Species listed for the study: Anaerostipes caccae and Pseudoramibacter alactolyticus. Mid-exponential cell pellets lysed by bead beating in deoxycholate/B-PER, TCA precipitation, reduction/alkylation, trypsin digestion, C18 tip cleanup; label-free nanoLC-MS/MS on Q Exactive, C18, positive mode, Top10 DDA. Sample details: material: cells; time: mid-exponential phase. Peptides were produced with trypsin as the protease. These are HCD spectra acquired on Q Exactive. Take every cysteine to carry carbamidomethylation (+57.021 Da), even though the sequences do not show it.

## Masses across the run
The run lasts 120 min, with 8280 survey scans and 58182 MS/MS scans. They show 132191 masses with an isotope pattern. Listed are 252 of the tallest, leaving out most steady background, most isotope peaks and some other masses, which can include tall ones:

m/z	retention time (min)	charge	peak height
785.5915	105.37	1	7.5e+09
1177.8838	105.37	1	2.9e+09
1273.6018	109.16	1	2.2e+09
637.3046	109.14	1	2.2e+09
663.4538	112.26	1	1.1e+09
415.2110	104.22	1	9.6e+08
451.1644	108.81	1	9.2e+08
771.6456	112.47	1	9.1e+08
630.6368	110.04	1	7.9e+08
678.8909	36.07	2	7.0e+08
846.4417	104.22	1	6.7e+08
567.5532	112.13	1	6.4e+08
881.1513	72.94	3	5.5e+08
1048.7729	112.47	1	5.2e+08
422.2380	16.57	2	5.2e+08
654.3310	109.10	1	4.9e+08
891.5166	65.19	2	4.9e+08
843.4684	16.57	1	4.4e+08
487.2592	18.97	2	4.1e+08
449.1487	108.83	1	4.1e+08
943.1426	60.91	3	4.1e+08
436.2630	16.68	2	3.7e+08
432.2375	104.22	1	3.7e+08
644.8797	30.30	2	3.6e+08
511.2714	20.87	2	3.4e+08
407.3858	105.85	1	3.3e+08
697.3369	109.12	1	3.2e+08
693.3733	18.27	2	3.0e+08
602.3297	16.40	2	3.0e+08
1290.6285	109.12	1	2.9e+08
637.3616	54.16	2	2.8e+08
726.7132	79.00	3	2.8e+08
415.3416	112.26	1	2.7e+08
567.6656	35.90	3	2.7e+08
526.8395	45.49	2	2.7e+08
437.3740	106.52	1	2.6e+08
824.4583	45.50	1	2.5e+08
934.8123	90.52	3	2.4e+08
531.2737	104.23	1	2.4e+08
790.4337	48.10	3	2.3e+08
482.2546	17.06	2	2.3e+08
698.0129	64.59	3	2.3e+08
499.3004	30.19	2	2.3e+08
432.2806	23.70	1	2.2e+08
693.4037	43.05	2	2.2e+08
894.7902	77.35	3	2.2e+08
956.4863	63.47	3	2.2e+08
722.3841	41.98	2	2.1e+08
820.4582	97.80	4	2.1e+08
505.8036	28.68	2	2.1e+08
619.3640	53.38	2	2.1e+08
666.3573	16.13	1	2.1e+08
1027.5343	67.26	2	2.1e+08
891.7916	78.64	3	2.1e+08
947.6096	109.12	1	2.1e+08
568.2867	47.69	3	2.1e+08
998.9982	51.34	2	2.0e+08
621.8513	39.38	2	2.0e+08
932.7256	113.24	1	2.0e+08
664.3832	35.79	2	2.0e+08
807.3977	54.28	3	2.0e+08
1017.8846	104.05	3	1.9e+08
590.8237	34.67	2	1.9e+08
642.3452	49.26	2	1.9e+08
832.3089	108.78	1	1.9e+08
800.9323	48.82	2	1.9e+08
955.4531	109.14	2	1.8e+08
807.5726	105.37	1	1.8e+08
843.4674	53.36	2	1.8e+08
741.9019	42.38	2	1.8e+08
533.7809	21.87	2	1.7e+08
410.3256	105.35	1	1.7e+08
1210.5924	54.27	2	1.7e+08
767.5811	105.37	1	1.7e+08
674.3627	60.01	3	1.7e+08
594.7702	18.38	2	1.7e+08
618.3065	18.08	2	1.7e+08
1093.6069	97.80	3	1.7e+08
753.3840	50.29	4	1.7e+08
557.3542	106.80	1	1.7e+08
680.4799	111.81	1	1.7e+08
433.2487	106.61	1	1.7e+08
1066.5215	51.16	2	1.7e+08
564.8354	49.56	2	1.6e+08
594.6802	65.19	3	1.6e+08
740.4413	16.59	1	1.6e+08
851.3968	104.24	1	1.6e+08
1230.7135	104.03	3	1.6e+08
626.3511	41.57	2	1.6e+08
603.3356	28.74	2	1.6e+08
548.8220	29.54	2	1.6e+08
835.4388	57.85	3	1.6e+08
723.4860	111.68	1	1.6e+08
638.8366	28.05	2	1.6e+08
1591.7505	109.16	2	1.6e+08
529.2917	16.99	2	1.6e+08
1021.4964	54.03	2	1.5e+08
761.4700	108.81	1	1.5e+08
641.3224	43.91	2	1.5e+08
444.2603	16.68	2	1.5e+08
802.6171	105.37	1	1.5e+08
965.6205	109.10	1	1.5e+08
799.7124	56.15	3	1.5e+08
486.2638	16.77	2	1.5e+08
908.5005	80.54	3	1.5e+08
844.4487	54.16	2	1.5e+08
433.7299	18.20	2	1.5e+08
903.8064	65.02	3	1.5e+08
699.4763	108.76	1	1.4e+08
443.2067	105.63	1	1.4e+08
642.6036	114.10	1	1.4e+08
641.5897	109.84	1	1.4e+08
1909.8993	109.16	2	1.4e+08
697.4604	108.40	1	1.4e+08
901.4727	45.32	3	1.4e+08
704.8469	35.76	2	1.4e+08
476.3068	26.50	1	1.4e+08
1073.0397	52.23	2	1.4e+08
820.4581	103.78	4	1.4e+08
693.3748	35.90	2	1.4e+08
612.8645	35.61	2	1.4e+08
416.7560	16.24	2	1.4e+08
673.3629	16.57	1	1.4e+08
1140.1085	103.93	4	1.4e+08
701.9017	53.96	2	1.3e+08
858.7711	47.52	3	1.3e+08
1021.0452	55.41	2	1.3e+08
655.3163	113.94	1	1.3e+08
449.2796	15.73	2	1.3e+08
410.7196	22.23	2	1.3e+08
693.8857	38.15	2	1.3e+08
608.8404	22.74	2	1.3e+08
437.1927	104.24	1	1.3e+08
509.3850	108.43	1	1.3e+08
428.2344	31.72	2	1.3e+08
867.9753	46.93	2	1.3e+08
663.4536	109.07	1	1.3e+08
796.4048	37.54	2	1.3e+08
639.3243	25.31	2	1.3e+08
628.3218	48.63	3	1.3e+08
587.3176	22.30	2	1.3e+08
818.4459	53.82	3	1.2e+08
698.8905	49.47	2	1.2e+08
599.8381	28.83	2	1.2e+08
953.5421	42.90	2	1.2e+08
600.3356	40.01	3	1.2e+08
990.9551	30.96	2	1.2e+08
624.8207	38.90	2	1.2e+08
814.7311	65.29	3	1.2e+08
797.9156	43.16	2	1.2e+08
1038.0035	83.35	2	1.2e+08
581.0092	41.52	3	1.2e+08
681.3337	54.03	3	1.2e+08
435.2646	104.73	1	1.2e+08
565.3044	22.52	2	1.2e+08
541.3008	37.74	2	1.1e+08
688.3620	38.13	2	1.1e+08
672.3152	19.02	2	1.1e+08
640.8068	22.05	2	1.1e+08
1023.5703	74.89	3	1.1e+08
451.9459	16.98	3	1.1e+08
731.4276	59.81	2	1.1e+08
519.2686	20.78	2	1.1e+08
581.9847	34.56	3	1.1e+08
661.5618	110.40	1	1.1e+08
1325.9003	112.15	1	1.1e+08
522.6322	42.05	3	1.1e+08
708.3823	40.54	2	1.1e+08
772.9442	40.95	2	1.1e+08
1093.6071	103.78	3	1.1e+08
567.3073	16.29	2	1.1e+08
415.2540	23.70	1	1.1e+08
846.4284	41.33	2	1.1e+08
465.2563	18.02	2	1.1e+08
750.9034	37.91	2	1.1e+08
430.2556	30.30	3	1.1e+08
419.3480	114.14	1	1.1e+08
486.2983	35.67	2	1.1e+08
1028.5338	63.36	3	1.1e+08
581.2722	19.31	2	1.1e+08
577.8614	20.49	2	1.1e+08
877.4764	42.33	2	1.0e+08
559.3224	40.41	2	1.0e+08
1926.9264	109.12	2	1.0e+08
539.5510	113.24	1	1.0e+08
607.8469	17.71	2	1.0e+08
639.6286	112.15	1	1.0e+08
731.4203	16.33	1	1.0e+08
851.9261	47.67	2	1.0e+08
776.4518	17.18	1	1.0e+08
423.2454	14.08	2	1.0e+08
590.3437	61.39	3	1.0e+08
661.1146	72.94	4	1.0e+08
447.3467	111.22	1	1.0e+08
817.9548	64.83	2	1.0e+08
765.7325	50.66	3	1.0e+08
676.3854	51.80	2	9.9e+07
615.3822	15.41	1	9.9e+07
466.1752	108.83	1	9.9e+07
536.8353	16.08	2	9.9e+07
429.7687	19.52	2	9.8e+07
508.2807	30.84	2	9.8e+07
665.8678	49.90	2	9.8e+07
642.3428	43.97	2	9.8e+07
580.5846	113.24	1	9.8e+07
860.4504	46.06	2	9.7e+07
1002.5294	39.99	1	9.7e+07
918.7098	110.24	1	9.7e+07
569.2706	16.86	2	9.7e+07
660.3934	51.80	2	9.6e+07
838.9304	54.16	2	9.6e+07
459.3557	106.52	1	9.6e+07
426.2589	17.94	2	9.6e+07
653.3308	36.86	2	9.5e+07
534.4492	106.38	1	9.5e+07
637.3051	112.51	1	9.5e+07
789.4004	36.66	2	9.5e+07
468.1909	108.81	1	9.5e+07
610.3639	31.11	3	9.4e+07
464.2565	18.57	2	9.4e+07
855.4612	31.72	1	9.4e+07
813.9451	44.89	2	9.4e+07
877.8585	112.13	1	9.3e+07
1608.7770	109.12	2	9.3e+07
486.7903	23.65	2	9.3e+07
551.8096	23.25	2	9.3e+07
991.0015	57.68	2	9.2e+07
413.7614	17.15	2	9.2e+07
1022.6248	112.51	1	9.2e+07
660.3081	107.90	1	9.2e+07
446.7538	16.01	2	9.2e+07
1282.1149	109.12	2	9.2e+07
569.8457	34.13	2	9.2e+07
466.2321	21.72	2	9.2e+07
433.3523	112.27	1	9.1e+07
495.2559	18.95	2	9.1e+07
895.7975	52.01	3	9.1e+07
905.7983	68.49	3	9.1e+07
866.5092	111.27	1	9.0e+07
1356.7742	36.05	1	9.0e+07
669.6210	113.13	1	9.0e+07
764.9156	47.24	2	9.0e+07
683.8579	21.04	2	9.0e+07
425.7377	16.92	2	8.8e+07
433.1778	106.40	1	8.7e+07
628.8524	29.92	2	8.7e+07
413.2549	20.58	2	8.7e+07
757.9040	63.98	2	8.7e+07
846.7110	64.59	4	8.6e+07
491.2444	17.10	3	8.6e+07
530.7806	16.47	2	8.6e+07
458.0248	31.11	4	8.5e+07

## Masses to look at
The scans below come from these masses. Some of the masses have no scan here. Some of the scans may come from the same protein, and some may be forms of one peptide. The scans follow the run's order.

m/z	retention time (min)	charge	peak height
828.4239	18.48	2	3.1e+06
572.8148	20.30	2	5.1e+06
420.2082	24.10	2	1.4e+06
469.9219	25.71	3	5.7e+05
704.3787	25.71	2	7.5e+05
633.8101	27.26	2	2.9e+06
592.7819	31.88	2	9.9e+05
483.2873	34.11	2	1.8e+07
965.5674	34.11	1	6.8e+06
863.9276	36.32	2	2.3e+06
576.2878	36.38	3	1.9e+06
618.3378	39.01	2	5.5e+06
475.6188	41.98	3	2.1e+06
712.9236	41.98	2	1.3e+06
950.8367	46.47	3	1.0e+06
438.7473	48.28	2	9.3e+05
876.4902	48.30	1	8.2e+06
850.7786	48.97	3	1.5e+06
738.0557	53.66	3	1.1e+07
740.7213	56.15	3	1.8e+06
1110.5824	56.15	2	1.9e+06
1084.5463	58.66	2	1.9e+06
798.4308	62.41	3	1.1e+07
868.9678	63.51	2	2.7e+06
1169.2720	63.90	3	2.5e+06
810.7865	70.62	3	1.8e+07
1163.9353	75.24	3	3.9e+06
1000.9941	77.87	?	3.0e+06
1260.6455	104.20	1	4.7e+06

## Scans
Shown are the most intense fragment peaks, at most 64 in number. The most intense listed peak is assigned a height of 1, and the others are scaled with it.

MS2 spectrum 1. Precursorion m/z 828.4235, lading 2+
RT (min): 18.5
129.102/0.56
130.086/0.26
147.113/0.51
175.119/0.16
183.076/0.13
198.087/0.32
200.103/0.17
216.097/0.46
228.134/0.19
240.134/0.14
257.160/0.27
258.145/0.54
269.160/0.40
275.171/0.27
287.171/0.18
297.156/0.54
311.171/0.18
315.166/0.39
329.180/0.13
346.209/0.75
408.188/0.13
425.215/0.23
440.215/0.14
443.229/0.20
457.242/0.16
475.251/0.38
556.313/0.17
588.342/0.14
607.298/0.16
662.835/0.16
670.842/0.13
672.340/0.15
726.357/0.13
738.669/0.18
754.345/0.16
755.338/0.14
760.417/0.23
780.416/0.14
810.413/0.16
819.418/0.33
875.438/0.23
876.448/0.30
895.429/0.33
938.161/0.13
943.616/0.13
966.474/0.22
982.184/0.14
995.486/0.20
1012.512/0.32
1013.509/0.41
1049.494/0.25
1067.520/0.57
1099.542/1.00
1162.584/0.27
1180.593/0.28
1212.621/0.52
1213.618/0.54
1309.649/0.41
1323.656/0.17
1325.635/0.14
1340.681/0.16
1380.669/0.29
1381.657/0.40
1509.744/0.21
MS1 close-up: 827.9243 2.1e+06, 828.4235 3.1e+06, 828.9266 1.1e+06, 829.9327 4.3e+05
Top candidate: GGTVQLSHDATIEAQK via the M+1 peak
Probability correct: 99%
From: Phosphate acetyltransferase (pta, E6MEX0)
Ions assigned: y1-H2O at 129.102; y1-NH3 at 130.086; y1 at 147.113; b3-H2O at 198.087; AQ internal at 200.103; b3 at 216.097; VQ internal at 228.134; y2-H2O at 257.160; y2-NH3 at 258.145; y2 at 275.171; a4 at 287.171; b4-H2O at 297.156; b4 at 315.166; y3-NH3 at 329.180; y3 at 346.209; b5-H2O at 425.215; b5 at 443.229; y4-H2O at 457.242; y4 at 475.251; b6 at 556.313; y5 at 588.342; y12++ at 670.842; y7 at 760.417; p-NH3++ at 819.418; y8 at 875.438; y8 isotope at 876.448; b9 at 895.429; b10 at 966.474; y9-NH3 at 995.486; y9 at 1012.512; y9 isotope at 1013.509; b11-H2O at 1049.494; b11 at 1067.520; y10 at 1099.542; b12-H2O at 1162.584; b12 at 1180.593; y11 at 1212.621; y11 isotope at 1213.618; b13 at 1309.649; y12-NH3 at 1323.656; y12 at 1340.681; b14 at 1380.669

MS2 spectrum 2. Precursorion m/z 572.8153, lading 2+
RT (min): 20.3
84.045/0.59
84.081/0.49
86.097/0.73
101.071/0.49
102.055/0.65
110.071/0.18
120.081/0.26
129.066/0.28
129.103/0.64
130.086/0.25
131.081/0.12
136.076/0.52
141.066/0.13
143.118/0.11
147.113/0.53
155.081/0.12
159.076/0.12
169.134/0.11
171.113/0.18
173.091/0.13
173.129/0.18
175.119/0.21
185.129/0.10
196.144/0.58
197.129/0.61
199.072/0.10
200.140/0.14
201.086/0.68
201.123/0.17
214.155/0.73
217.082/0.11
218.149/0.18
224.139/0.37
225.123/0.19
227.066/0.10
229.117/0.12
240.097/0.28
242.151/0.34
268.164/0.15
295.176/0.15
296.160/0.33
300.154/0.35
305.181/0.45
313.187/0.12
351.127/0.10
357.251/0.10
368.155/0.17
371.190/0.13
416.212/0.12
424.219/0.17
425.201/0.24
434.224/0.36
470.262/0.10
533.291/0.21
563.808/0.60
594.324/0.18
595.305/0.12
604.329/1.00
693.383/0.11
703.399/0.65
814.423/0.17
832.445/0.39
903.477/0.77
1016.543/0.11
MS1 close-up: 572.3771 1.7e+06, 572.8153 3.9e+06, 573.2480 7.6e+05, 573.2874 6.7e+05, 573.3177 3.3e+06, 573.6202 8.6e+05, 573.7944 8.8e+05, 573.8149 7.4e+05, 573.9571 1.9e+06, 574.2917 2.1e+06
Top candidate: QLAEVAVESAK
Probability correct: 99%
From: Phosphate acetyltransferase (pta, E6MEX0)
Ions assigned: immonium E-H2O at 84.045; immonium K-NH3 at 84.081; immonium L/I at 86.097; a1 at 101.071; immonium E at 102.055; y1-H2O at 129.103; y1-NH3 at 130.086; SA-CO internal at 131.081; SA-H2O internal at 141.066; VA-CO internal at 143.118; y1 at 147.113; SA internal at 159.076; VA internal at 171.113; AE-CO internal at 173.091; LA internal at 185.129; ES-H2O internal at 199.072; y2-H2O at 200.140; AE internal at 201.086; y2-NH3 at 201.123; a2 at 214.155; ES internal at 217.082; y2 at 218.149; b2-H2O at 224.139; b2-NH3 at 225.123; EV internal at 229.117; b2 at 242.151; b3-H2O at 295.176; b3-NH3 at 296.160; AEV internal at 300.154; y3 at 305.181; b3 at 313.187; AEVA internal at 371.190; y4-H2O at 416.212; b4-H2O at 424.219; b4-NH3 at 425.201; y4 at 434.224; y5 at 533.291; p-H2O++ at 563.808; b6-H2O at 594.324; b6-NH3 at 595.305; y6 at 604.329; y7 at 703.399; y8-H2O at 814.423; y8 at 832.445; y9 at 903.477

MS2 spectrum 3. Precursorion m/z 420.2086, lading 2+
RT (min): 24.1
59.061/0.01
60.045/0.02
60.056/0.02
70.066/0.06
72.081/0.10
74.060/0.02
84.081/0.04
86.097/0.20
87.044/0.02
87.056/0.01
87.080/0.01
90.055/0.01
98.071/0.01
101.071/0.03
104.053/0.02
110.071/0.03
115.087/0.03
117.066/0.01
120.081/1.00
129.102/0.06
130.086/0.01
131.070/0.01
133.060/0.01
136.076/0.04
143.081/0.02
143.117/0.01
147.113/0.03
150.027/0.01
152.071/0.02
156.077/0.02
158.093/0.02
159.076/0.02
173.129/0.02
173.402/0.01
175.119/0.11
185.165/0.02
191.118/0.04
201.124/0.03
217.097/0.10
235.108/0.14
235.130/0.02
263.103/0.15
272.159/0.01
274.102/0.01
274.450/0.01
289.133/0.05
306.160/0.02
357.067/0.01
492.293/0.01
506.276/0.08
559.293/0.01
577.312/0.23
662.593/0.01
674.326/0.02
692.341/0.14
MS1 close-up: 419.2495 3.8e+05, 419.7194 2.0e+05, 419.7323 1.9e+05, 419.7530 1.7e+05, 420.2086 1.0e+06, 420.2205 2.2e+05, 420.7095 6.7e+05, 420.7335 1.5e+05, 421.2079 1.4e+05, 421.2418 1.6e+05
Top candidate: FDASLMR
Probability correct: 85%
From: Phosphoserine aminotransferase (serC, E6MGE5)
Ions assigned: immonium S at 60.045; immonium L/I at 86.097; immonium M at 104.053; immonium F at 120.081; y1-NH3 at 158.093; AS internal at 159.076; SL-CO internal at 173.129; y1 at 175.119; SL internal at 201.124; a2 at 235.108; b2 at 263.103; ASL internal at 272.159; DAS internal at 274.102; y2-NH3 at 289.133; y2 at 306.160; y4 at 506.276; y5 at 577.312; y6-H2O at 674.326; y6 at 692.341

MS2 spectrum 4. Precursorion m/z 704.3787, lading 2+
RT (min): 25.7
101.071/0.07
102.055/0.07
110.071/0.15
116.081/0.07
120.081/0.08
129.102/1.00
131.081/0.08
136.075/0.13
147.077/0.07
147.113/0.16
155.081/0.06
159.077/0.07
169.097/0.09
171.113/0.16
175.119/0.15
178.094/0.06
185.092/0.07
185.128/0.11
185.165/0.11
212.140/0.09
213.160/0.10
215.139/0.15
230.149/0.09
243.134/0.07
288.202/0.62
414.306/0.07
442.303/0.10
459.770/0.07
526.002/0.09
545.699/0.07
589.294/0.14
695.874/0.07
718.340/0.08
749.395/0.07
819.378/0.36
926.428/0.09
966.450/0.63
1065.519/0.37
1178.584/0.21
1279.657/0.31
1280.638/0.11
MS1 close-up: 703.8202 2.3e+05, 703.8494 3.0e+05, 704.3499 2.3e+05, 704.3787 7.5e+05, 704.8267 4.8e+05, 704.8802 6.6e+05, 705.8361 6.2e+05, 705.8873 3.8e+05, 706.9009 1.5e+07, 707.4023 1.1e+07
Top candidate: KTIVFTEGEDLR
Probability correct: 99%
From: Phosphate acetyltransferase (pta, E6MEX0)
Ions assigned: immonium E at 102.055; immonium F at 120.081; y1 at 175.119; IV-CO internal at 185.165; b2-H2O at 212.140; IV internal at 213.160; TI internal at 215.139; b2 at 230.149; y2 at 288.202; a4 at 414.306; b4 at 442.303; y5 at 589.294; p-NH3++ at 695.874; y6 at 718.340; y7 at 819.378; y8 at 966.450; y9 at 1065.519; y10 at 1178.584; y11 at 1279.657

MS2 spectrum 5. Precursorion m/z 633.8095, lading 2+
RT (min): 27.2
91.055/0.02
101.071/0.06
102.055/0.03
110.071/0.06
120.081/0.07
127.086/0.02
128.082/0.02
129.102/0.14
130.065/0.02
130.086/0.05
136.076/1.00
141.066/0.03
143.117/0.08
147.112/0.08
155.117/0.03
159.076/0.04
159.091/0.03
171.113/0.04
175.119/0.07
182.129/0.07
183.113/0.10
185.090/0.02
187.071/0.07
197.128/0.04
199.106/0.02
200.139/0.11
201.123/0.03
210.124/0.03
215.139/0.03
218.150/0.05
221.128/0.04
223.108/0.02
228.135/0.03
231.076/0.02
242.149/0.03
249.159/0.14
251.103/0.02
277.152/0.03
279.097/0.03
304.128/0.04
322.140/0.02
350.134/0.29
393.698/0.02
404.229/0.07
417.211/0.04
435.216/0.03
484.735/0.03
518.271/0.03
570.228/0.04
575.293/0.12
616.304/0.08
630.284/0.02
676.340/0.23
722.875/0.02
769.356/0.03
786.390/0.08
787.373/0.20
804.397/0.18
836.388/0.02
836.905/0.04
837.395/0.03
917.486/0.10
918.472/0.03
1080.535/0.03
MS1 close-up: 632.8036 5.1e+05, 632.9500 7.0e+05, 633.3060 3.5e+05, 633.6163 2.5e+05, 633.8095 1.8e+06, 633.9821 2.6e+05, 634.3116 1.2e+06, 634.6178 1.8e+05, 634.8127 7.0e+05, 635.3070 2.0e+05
Top candidate: ADYIQTGNWAK
Probability correct: 99%
From: Phosphoserine aminotransferase (serC, E6MGE5)
Ions assigned: immonium Q at 101.071; y1-H2O at 129.102; y1-NH3 at 130.086; immonium Y at 136.076; y1 at 147.112; a2 at 159.076; immonium W at 159.091; b2 at 187.071; y2-H2O at 200.139; y2-NH3 at 201.123; y2 at 218.150; IQ internal at 242.149; YI-CO internal at 249.159; DY-CO internal at 251.103; YI internal at 277.152; DY internal at 279.097; a3 at 322.140; b3 at 350.134; y7-H2O++ at 393.698; y3 at 404.229; y4 at 518.271; y5 at 575.293; y6 at 676.340; y7-H2O at 786.390; y7-NH3 at 787.373; y7 at 804.397; y8 at 917.486

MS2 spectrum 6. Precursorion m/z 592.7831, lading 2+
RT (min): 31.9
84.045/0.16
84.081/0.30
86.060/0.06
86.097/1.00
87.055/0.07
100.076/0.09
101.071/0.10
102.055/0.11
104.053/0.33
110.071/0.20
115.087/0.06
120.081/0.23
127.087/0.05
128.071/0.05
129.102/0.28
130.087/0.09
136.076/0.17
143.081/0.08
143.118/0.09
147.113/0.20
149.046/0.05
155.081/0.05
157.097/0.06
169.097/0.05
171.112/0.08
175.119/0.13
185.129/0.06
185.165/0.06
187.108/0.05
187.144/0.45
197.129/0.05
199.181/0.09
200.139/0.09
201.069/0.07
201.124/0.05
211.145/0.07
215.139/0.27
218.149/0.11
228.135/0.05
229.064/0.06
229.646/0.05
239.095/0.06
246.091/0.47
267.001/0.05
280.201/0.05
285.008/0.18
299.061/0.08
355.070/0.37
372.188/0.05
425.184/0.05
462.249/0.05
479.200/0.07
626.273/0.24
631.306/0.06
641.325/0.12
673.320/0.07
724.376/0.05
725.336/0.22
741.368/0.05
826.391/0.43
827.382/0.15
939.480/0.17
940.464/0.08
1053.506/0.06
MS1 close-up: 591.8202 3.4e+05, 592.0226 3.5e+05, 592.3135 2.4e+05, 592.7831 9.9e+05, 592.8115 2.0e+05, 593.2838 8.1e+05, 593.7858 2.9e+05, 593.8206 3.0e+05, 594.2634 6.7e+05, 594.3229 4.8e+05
Top candidate: MNITVFCGSR
Probability correct: 98%
From: Cytokinin riboside 5'-monophosphate phosphoribohydrolase (HMP0721_2060, E6MJ75)
Ions assigned: immonium L/I at 86.097; immonium N at 87.055; immonium M at 104.053; immonium F at 120.081; y1 at 175.119; b2-NH3 at 229.064; b2 at 246.091; y4 at 479.200; y5 at 626.273; y6 at 725.336; y7 at 826.391; y8 at 939.480; y9 at 1053.506

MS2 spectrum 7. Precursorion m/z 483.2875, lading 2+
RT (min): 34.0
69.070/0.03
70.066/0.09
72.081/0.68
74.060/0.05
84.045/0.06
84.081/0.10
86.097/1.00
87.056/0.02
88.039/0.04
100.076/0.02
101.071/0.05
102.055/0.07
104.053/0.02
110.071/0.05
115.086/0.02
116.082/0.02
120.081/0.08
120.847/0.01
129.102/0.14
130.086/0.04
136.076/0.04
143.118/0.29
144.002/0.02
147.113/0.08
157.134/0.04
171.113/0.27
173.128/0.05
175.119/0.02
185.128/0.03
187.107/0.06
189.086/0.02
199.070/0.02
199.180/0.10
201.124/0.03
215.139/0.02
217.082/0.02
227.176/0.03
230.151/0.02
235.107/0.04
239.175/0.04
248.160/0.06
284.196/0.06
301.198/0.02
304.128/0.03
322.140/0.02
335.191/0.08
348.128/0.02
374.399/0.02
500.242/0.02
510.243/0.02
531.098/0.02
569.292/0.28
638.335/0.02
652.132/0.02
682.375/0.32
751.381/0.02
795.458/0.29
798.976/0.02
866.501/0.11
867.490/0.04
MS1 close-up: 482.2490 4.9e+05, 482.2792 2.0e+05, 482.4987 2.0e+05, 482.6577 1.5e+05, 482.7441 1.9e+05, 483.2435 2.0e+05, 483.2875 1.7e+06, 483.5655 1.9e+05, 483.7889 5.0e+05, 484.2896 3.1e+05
Top candidate: VAILSFSTK
Probability correct: 99%
From: Phosphate acetyltransferase (pta, E6MEX0)
Ions assigned: immonium V at 72.081; immonium T at 74.060; immonium K-NH3 at 84.081; immonium L/I at 86.097; immonium F at 120.081; y1-H2O at 129.102; y1-NH3 at 130.086; a2 at 143.118; y1 at 147.113; AI-CO internal at 157.134; b2 at 171.113; LS-CO internal at 173.128; AI internal at 185.128; ST internal at 189.086; IL-CO internal at 199.180; LS internal at 201.124; IL internal at 227.176; y2-H2O at 230.151; SF internal at 235.107; y2 at 248.160; b3 at 284.196; SFS-H2O internal at 304.128; SFS internal at 322.140; y3 at 335.191; y5 at 569.292; y6 at 682.375; y7 at 795.458; y8 at 866.501

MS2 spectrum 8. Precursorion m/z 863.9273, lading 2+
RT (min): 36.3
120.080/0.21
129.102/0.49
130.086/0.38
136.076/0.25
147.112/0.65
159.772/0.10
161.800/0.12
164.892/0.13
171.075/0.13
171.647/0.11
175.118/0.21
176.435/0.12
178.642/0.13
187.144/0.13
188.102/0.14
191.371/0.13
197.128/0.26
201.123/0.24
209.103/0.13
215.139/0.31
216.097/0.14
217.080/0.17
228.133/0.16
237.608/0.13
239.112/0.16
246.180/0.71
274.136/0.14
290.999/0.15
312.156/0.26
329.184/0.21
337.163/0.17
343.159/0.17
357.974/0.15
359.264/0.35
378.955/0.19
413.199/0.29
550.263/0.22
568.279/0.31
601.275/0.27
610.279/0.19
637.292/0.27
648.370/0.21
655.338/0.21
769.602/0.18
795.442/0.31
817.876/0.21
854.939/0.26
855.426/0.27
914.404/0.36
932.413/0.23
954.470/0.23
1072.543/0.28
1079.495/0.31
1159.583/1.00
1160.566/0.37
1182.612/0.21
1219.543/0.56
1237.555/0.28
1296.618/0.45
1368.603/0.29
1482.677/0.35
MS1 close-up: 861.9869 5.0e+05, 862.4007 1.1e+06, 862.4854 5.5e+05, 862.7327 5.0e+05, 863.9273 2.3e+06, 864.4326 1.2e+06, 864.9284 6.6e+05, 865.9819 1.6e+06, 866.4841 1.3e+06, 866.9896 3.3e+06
Top candidate: ESLTHSNYFGTMLVK
Probability correct: 99%
From: Phosphate acetyltransferase (pta, E6MEX0)
Ions assigned: immonium F at 120.080; y1-H2O at 129.102; y1-NH3 at 130.086; immonium Y at 136.076; y1 at 147.112; LT-CO internal at 187.144; LT-H2O internal at 197.128; SL internal at 201.123; LT internal at 215.139; b2 at 217.080; TH internal at 239.112; y2 at 246.180; b3-H2O at 312.156; y3 at 359.264; b4-H2O at 413.199; b5-H2O at 550.263; b5 at 568.279; b11-H2O++ at 610.279; b6-H2O at 637.292; y6 at 648.370; y7 at 795.442; p-NH3++ at 855.426; b8-H2O at 914.404; b8 at 932.413; y9 at 1072.543; b9 at 1079.495; y10 at 1159.583; b11-H2O at 1219.543; b11 at 1237.555; y11 at 1296.618; b12 at 1368.603

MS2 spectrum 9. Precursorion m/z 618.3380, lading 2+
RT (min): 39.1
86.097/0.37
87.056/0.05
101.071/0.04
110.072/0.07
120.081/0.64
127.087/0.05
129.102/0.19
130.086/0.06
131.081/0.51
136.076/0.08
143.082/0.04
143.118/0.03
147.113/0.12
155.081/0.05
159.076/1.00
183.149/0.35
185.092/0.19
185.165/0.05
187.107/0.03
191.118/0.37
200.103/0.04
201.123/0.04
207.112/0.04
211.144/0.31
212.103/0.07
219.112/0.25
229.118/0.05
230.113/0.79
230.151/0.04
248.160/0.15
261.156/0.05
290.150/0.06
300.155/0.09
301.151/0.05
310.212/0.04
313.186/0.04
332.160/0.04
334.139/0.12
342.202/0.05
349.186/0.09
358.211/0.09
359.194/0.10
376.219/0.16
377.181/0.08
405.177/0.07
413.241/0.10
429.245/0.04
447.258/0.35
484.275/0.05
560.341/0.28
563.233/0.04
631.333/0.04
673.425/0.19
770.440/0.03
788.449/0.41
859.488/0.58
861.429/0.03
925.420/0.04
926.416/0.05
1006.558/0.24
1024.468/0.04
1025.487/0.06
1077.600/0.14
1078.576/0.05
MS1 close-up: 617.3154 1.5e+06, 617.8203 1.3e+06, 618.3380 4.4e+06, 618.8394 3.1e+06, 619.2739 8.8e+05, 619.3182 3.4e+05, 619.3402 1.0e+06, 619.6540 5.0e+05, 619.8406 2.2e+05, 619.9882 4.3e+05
Top candidate: SAAFADILAQTK
Probability correct: 99%
From: Phosphoserine aminotransferase (serC, E6MGE5)
Ions assigned: immonium L/I at 86.097; immonium Q at 101.071; immonium F at 120.081; y1-H2O at 129.102; y1-NH3 at 130.086; a2 at 131.081; AA internal at 143.082; y1 at 147.113; b2 at 159.076; AF-CO internal at 191.118; AQ internal at 200.103; DI-CO internal at 201.123; b3-H2O at 212.103; AF internal at 219.112; DI internal at 229.118; b3 at 230.113; y2-H2O at 230.151; y2 at 248.160; AAF internal at 290.150; ADI internal at 300.155; AQT internal at 301.151; LAQ internal at 313.186; FAD internal at 334.139; DIL internal at 342.202; a4 at 349.186; y3-H2O at 358.211; y3-NH3 at 359.194; y3 at 376.219; b4 at 377.181; AFAD internal at 405.177; ADIL internal at 413.241; y4-H2O at 429.245; y4 at 447.258; y5 at 560.341; y6 at 673.425; y7-H2O at 770.440; y7 at 788.449; y8 at 859.488; y9 at 1006.558; y10 at 1077.600

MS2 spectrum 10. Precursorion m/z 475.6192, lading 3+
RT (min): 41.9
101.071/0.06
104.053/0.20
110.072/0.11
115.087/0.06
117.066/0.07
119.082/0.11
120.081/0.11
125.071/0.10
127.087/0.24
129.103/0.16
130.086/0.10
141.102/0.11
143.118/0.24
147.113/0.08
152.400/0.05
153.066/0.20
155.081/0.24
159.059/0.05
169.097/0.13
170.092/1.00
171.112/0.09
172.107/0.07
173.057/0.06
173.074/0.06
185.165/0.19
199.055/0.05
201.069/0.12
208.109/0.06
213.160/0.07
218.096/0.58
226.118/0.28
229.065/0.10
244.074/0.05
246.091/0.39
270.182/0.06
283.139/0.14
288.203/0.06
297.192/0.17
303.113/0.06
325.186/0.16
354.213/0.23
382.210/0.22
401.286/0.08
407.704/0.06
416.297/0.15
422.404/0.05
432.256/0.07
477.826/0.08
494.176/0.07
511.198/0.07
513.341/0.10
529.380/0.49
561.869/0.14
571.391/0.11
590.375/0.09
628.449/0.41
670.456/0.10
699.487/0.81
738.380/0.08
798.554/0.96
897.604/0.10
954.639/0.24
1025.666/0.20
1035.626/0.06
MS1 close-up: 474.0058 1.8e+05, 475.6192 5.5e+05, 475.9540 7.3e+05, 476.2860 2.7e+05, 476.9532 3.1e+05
Top candidate: NMGPAGVVAVIIRK
Probability correct: 99%
From: Phosphoserine aminotransferase (serC, E6MGE5)
Ions assigned: immonium M at 104.053; GP-CO internal at 127.087; y1-H2O at 129.103; y1-NH3 at 130.086; PA-CO internal at 141.102; VA-CO internal at 143.118; y1 at 147.113; GP internal at 155.081; PA internal at 169.097; VA internal at 171.112; VI-CO internal at 185.165; VI internal at 213.160; a2 at 218.096; GPA internal at 226.118; b2-NH3 at 229.065; b2 at 246.091; VVA internal at 270.182; GPAG internal at 283.139; b3 at 303.113; PAGV internal at 325.186; y3 at 416.297; y9++ at 477.826; b6-NH3 at 511.198; y10++ at 513.341; y4 at 529.380; y11++ at 561.869; y12++ at 590.375; y5 at 628.449; y6 at 699.487; y7 at 798.554; y9 at 954.639; y10 at 1025.666

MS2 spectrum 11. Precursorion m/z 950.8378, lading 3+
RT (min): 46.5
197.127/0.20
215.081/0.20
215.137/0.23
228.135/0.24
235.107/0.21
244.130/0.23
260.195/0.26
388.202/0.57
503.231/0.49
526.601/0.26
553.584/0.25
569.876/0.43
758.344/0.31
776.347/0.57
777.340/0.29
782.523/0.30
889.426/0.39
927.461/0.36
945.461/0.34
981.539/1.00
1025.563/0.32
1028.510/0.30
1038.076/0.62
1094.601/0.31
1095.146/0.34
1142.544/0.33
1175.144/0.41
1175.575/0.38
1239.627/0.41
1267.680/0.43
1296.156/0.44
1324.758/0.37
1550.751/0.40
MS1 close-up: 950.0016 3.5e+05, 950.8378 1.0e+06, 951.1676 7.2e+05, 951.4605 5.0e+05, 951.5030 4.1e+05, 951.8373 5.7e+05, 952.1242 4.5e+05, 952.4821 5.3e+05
Top candidate: MGKADCLLGGATYSTADTVRPALQLIK
Probability correct: 90%
From: Phosphate acetyltransferase (pta, E6MEX0)
Ions assigned: LGG internal at 228.135; y2 at 260.195; b4 at 388.202; b5 at 503.231; y10++ at 569.876; b7-H2O at 758.344; b7 at 776.347; y7 at 782.523; b8 at 889.426; y19++ at 981.539; y20++ at 1038.076; y21++ at 1094.601; b12 at 1175.575; b24++ at 1239.627; y24++ at 1267.680; b25++ at 1296.156

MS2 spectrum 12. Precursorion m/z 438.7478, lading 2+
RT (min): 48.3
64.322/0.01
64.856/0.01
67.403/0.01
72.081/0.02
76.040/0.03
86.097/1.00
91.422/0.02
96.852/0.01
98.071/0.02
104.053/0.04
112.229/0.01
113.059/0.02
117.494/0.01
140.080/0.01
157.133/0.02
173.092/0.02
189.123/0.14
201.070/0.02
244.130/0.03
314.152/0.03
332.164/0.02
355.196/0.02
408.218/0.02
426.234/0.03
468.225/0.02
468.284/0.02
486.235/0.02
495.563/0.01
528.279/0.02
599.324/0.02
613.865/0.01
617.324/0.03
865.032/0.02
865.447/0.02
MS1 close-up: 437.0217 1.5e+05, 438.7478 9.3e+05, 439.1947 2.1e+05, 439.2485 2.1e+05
Top candidate: MSLITAALG
Probability correct: 98%
From: Phosphate acetyltransferase (pta, E6MEX0)
Ions assigned: y1 at 76.040; immonium L/I at 86.097; immonium M at 104.053; TA internal at 173.092; y2 at 189.123; b2-H2O at 201.070; TAA internal at 244.130; b3-H2O at 314.152; b3 at 332.164; b5-H2O at 528.279; b6-H2O at 599.324; b6 at 617.324

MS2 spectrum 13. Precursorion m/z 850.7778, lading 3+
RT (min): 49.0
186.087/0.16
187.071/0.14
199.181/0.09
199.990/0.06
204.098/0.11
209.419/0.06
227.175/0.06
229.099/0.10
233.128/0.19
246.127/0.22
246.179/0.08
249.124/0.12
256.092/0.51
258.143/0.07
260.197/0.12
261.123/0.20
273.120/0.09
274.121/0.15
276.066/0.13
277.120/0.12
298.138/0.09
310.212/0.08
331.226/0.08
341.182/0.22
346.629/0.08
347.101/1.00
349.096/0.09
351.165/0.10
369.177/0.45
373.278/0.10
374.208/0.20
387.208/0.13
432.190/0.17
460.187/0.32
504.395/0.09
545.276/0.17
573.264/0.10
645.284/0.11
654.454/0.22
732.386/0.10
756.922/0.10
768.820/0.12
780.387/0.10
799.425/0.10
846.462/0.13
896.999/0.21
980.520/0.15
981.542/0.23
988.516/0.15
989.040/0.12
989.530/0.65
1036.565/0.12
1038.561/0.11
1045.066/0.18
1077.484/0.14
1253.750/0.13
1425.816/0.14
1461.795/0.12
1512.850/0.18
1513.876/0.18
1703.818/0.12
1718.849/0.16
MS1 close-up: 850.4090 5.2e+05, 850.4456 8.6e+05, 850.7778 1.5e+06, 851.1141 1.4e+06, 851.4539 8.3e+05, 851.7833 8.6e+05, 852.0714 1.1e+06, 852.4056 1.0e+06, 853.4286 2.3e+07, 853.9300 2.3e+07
Top candidate: not identified

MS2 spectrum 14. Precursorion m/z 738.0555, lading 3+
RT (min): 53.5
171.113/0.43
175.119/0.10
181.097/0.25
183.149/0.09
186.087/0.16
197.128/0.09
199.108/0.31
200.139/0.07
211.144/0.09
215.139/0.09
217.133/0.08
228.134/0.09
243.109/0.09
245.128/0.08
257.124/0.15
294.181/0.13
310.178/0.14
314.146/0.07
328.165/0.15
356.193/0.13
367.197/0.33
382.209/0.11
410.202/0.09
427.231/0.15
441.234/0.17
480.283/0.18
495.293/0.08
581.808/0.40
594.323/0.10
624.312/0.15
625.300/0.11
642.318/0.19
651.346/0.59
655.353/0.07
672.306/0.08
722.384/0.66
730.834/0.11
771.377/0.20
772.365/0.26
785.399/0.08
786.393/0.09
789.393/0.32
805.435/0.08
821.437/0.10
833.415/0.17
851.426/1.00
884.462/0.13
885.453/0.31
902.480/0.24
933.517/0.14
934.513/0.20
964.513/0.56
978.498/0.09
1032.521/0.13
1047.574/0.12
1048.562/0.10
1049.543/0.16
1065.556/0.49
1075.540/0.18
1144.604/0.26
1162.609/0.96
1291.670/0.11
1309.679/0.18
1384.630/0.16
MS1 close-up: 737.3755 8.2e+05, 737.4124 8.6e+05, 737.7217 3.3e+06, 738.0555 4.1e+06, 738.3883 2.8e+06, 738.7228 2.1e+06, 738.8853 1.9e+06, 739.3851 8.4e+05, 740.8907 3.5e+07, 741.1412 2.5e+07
Top candidate: VAGQANTFIFPTIEAGNLGYK via the M+1 peak
Probability correct: 99%
From: Phosphate acetyltransferase (pta, E6MEX0)
Ions assigned: b2 at 171.113; PT-H2O internal at 181.097; GQ internal at 186.087; TI-H2O internal at 197.128; PT internal at 199.108; a3 at 200.139; TI internal at 215.139; FP-CO internal at 217.133; b3 at 228.134; AGN internal at 243.109; FP internal at 245.128; AGQ internal at 257.124; y2 at 310.178; QAN internal at 314.146; AGQA internal at 328.165; b4 at 356.193; y3 at 367.197; b5-NH3 at 410.202; b5 at 427.231; PTIE internal at 441.234; y4 at 480.283; y11++ at 581.808; y5 at 594.323; b7-H2O at 624.312; b7-NH3 at 625.300; b7 at 642.318; y6 at 651.346; y7 at 722.384; b8-H2O at 771.377; b8-NH3 at 772.365; b8 at 789.393; y8-H2O at 833.415; y8 at 851.426; b9-H2O at 884.462; b9-NH3 at 885.453; b9 at 902.480; y9 at 964.513; b10-NH3 at 1032.521; b10 at 1049.543; y10 at 1065.556; y11-H2O at 1144.604; y11 at 1162.609; y12-H2O at 1291.670; y12 at 1309.679

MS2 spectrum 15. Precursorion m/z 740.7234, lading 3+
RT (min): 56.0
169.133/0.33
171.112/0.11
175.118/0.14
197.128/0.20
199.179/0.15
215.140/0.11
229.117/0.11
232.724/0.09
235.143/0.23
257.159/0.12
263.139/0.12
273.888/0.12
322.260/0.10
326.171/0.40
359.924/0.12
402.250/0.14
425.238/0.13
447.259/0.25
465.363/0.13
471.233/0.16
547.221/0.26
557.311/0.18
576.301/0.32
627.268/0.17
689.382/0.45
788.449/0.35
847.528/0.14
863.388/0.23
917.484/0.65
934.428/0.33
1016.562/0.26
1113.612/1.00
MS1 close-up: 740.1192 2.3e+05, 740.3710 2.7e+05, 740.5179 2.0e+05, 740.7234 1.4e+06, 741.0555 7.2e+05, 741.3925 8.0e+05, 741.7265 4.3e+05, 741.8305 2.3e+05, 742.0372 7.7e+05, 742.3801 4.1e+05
Top candidate: VYNFSAGPSALPVEVLETAQK
Probability correct: 90%
From: Phosphoserine aminotransferase (serC, E6MGE5)
Ions assigned: PV-CO internal at 169.133; PV internal at 197.128; VE internal at 229.117; a2 at 235.143; y2-H2O at 257.159; b2 at 263.139; PVE internal at 326.171; PVEV internal at 425.238; y4 at 447.259; y10++ at 557.311; y5 at 576.301; y6 at 689.382; y7 at 788.449; y8 at 917.484; y9 at 1016.562; y10 at 1113.612

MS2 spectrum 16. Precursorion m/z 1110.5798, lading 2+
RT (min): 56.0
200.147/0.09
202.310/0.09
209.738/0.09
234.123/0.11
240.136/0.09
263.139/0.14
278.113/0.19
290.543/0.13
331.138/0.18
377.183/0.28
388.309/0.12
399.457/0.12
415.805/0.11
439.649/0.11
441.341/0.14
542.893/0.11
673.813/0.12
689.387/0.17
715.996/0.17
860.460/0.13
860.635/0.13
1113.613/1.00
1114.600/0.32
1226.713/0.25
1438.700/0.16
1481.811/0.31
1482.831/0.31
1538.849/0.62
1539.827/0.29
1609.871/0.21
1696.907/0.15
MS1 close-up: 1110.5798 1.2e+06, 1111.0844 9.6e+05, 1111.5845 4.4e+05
Same neutral mass as scan 15, at another charge and at about the same time. Recurring here: that scan's b2, y6 and y10.
Top candidate: VYNFSAGPSALPVEVLETAQK
Probability correct: 90%
From: Phosphoserine aminotransferase (serC, E6MGE5)
Ions assigned: b2 at 263.139; YN internal at 278.113; b3 at 377.183; y6 at 689.387; y10 at 1113.613; y11 at 1226.713; y14 at 1481.811; y15 at 1538.849; y16 at 1609.871; y17 at 1696.907

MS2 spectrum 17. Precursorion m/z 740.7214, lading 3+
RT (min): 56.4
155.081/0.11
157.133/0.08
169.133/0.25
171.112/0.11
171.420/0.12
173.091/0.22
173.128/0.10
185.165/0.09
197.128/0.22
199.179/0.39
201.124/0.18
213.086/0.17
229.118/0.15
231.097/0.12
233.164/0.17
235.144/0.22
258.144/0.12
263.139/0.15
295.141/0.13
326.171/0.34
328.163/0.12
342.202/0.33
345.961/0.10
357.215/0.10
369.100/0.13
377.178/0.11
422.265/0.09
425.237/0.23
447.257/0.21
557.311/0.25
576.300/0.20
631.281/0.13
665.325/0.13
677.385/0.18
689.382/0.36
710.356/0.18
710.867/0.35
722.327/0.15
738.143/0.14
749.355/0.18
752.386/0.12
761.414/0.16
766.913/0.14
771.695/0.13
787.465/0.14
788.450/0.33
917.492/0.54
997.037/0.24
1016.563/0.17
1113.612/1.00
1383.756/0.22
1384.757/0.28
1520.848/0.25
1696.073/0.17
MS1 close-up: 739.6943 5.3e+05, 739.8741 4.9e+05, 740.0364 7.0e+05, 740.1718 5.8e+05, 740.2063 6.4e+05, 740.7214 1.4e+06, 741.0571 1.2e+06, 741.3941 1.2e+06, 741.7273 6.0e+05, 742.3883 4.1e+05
Same neutral mass as scan 16, in a different charge state and at about the same time. Recurring here: scan 16's b2, b3, y6 and y10.
Top candidate: VYNFSAGPSALPVEVLETAQK
Probability correct: 99%
From: Phosphoserine aminotransferase (serC, E6MGE5)
Ions assigned: GP internal at 155.081; PV-CO internal at 169.133; TA internal at 173.091; PV internal at 197.128; VE-CO internal at 201.124; ET-H2O internal at 213.086; VE internal at 229.118; ET internal at 231.097; a2 at 235.144; y2-NH3 at 258.144; b2 at 263.139; PVE internal at 326.171; EVL internal at 342.202; b3 at 377.178; PVEV internal at 425.237; y4 at 447.257; y10++ at 557.311; y5 at 576.300; y6 at 689.382; y15-NH3++ at 761.414; y7 at 788.450; y8 at 917.492; y9 at 1016.563; y10 at 1113.612; y13 at 1384.757

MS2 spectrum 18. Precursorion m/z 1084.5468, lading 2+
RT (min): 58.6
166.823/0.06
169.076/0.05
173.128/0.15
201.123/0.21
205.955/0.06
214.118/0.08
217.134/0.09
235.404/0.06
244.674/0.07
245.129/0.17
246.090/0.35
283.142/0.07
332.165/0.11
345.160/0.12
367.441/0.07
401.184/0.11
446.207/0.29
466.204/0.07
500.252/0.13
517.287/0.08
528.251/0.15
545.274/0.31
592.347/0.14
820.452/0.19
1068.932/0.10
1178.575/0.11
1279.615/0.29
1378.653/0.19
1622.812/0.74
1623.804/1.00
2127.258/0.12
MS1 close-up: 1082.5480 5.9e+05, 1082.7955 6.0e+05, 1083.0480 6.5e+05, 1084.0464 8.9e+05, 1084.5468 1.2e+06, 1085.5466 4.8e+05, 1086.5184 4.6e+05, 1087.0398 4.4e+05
Top candidate: SLMNVPFVTGDADLDAQFVK via the M+1 peak
Probability correct: 90%
From: Phosphoserine aminotransferase (serC, E6MGE5)
Ions assigned: a2 at 173.128; b2 at 201.123; NV internal at 214.118; PF-CO internal at 217.134; PF internal at 245.129; MN internal at 246.090; b3 at 332.165; MNV internal at 345.160; b4 at 446.207; b5-NH3 at 528.251; b5 at 545.274; y5 at 592.347; y7 at 820.452; y11 at 1178.575; y12 at 1279.615; y15 at 1622.812; y15 isotope at 1623.804

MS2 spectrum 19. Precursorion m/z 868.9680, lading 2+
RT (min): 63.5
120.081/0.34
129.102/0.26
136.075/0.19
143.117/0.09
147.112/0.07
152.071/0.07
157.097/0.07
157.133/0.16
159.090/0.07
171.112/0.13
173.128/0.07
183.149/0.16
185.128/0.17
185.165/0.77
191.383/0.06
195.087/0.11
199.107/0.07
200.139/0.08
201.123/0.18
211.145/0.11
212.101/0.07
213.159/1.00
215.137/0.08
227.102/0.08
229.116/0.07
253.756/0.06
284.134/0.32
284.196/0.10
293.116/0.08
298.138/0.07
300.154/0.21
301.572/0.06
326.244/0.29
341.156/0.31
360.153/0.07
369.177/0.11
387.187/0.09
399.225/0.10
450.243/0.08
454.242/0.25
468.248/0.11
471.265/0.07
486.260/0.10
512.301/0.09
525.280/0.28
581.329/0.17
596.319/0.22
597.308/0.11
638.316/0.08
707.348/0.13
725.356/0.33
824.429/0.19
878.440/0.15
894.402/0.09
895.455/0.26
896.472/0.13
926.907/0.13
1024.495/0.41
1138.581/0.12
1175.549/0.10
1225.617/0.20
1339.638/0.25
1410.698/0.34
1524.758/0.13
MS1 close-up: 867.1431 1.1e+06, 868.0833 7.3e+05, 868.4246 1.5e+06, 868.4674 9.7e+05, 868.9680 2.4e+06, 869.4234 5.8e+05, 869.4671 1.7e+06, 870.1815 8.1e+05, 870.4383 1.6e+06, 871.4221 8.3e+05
Top candidate: IVIADSIEAVEAALGHQ via the M+1 peak
Probability correct: 99%
From: Cytokinin riboside 5'-monophosphate phosphoribohydrolase (HMP0721_2060, E6MJ75)
Ions assigned: AV-CO internal at 143.117; IA-CO internal at 157.133; AV internal at 171.112; SI-CO internal at 173.128; IA internal at 185.128; a2 at 185.165; GH internal at 195.087; SI internal at 201.123; b2 at 213.159; VE internal at 229.116; y2 at 284.134; VIA internal at 284.196; IAD internal at 300.154; b3 at 326.244; y3 at 341.156; IADS internal at 387.187; VIAD internal at 399.225; y4 at 454.242; b5 at 512.301; y5 at 525.280; b6-H2O at 581.329; y6 at 596.319; y7-H2O at 707.348; y7 at 725.356; y8 at 824.429; y9-NH3 at 878.440; y9 at 895.455; y10 at 1024.495; y13 at 1339.638; y14 at 1410.698

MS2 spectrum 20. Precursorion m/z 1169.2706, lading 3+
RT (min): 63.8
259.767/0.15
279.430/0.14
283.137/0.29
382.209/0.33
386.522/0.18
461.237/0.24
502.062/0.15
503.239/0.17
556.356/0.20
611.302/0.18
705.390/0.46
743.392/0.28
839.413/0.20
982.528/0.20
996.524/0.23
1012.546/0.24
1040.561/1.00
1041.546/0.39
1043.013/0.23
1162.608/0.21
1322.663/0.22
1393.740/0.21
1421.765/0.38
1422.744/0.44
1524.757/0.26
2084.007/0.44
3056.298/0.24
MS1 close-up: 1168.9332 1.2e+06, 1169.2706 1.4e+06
Top candidate: FRPDNLPTVPANVPLVADM(ox)SSNILSEVYDVSK via the M+2 peak
Probability correct: 40%
Lower-ranked matches: FRPDNLPTVPANVPLVADM(ox)SSN(deam)ILSEVYDVSK via the M+1 peak (15%)
The 1 Da shift has two readings: isotope or deamidation.
From: Phosphoserine aminotransferase (serC, E6MGE5), if the peptide is right
Ions assigned for the leading candidate: VPAN internal at 382.209; y5 at 611.302; b6 at 743.392; y7 at 839.413; b9 at 1040.561; p-H2O+++ at 1162.608; b12 at 1322.663; b13 at 1421.765

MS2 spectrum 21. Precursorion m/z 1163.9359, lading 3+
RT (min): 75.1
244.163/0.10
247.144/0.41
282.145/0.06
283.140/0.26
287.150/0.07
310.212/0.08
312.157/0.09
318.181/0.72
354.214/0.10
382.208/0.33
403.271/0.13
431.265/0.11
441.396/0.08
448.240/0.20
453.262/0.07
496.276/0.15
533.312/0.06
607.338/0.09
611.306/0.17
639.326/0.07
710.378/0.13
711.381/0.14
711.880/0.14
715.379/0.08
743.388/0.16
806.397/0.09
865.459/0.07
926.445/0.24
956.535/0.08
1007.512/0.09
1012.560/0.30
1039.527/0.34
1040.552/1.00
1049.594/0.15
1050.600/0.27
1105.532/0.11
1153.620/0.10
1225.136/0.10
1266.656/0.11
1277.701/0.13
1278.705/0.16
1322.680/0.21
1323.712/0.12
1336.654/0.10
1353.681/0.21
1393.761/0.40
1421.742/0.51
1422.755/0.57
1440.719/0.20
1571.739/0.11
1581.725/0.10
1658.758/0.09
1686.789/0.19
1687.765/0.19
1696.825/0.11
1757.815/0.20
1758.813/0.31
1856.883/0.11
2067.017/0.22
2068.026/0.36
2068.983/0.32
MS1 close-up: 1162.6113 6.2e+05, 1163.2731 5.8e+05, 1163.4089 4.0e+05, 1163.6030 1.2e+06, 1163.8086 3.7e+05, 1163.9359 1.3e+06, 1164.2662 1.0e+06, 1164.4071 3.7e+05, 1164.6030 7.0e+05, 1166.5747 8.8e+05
Top candidate: FRPDNLPTVPANVPLVADMSSNILSEVYDVSK via the M+2 peak
Probability correct: 99%
From: Phosphoserine aminotransferase (serC, E6MGE5)
Ions assigned: PAN internal at 283.140; b2-NH3 at 287.150; VPL internal at 310.212; VPAN internal at 382.208; y4 at 448.240; PLVAD internal at 496.276; y5 at 611.306; y6 at 710.378; b13++ at 711.381; b13++ isotope at 711.880; b6 at 743.388; y8 at 926.445; a9 at 1012.560; y9 at 1039.527; b9 at 1040.552; b23++ at 1225.136; y11 at 1266.656; b12 at 1322.680; y12-NH3 at 1336.654; y12 at 1353.681; a13 at 1393.761; b13 at 1421.742; b13 isotope at 1422.755; y13 at 1440.719; y14 at 1571.739; y15 at 1686.789; y16 at 1757.815; y16 isotope at 1758.813; y17 at 1856.883; y19 at 2067.017; y19 isotope at 2068.026

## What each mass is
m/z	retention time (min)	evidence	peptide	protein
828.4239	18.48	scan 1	GGTVQLSHDATIEAQK via the M+1 peak	pta
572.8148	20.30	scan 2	QLAEVAVESAK	pta
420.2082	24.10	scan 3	FDASLMR	serC
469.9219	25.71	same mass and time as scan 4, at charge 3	KTIVFTEGEDLR	pta
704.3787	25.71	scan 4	KTIVFTEGEDLR	pta
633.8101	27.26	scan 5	ADYIQTGNWAK	serC
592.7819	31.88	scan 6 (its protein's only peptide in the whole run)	MNITVFCGSR	Cytokinin riboside 5'-monophosphate phosphoribohydrolase (E6MJ75) (rests on one peptide)
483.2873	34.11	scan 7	VAILSFSTK	pta
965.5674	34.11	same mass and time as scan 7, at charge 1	VAILSFSTK	pta
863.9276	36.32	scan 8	ESLTHSNYFGTMLVK	pta
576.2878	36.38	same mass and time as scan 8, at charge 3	ESLTHSNYFGTMLVK	pta
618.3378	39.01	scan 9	SAAFADILAQTK	serC
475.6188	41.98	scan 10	NMGPAGVVAVIIRK	serC
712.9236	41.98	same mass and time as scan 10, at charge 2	NMGPAGVVAVIIRK	serC
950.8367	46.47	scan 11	MGKADCLLGGATYSTADTVRPALQLIK	pta
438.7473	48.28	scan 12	MSLITAALG	pta
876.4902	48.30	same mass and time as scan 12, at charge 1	MSLITAALG	pta
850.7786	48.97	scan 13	not assigned	-
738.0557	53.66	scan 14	VAGQANTFIFPTIEAGNLGYK via the M+1 peak	pta
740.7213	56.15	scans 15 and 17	VYNFSAGPSALPVEVLETAQK	serC
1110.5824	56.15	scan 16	VYNFSAGPSALPVEVLETAQK	serC
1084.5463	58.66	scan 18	SLMNVPFVTGDADLDAQFVK via the M+1 peak	serC
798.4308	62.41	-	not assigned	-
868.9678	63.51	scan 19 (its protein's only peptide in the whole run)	IVIADSIEAVEAALGHQ via the M+1 peak	Cytokinin riboside 5'-monophosphate phosphoribohydrolase (E6MJ75) (rests on one peptide)
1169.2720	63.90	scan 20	FRPDNLPTVPANVPLVADM(ox)SSNILSEVYDVSK via the M+2 peak (only a guess)	serC, if the peptide is right
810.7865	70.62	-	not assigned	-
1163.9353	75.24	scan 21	FRPDNLPTVPANVPLVADMSSNILSEVYDVSK via the M+2 peak	serC
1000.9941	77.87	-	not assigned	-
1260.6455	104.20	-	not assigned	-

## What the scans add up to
- Scans 1, 2, 4, 7, 8, 11, 12 and 14: 8 peptides of Phosphate acetyltransferase (pta, E6MEX0). These scans cover residues 16-27, 99-140, 191-201, 212-220, 225-240, 271-291 and 328-336 of its 336 residues.
- Scans 3, 5, 9, 10, 15, 16, 17, 18 and 21: 7 peptides of Phosphoserine aminotransferase (serC, E6MGE5). These scans cover residues 4-24, 43-54, 94-104, 133-139, 158-189, 200-213 and 297-316 of its 362 residues. Scan 20 may belong here too.
- Scans 6 and 19: 2 peptides of Cytokinin riboside 5'-monophosphate phosphoribohydrolase (HMP0721_2060, E6MJ75). These scans cover residues 1-10 and 162-178 of its 178 residues.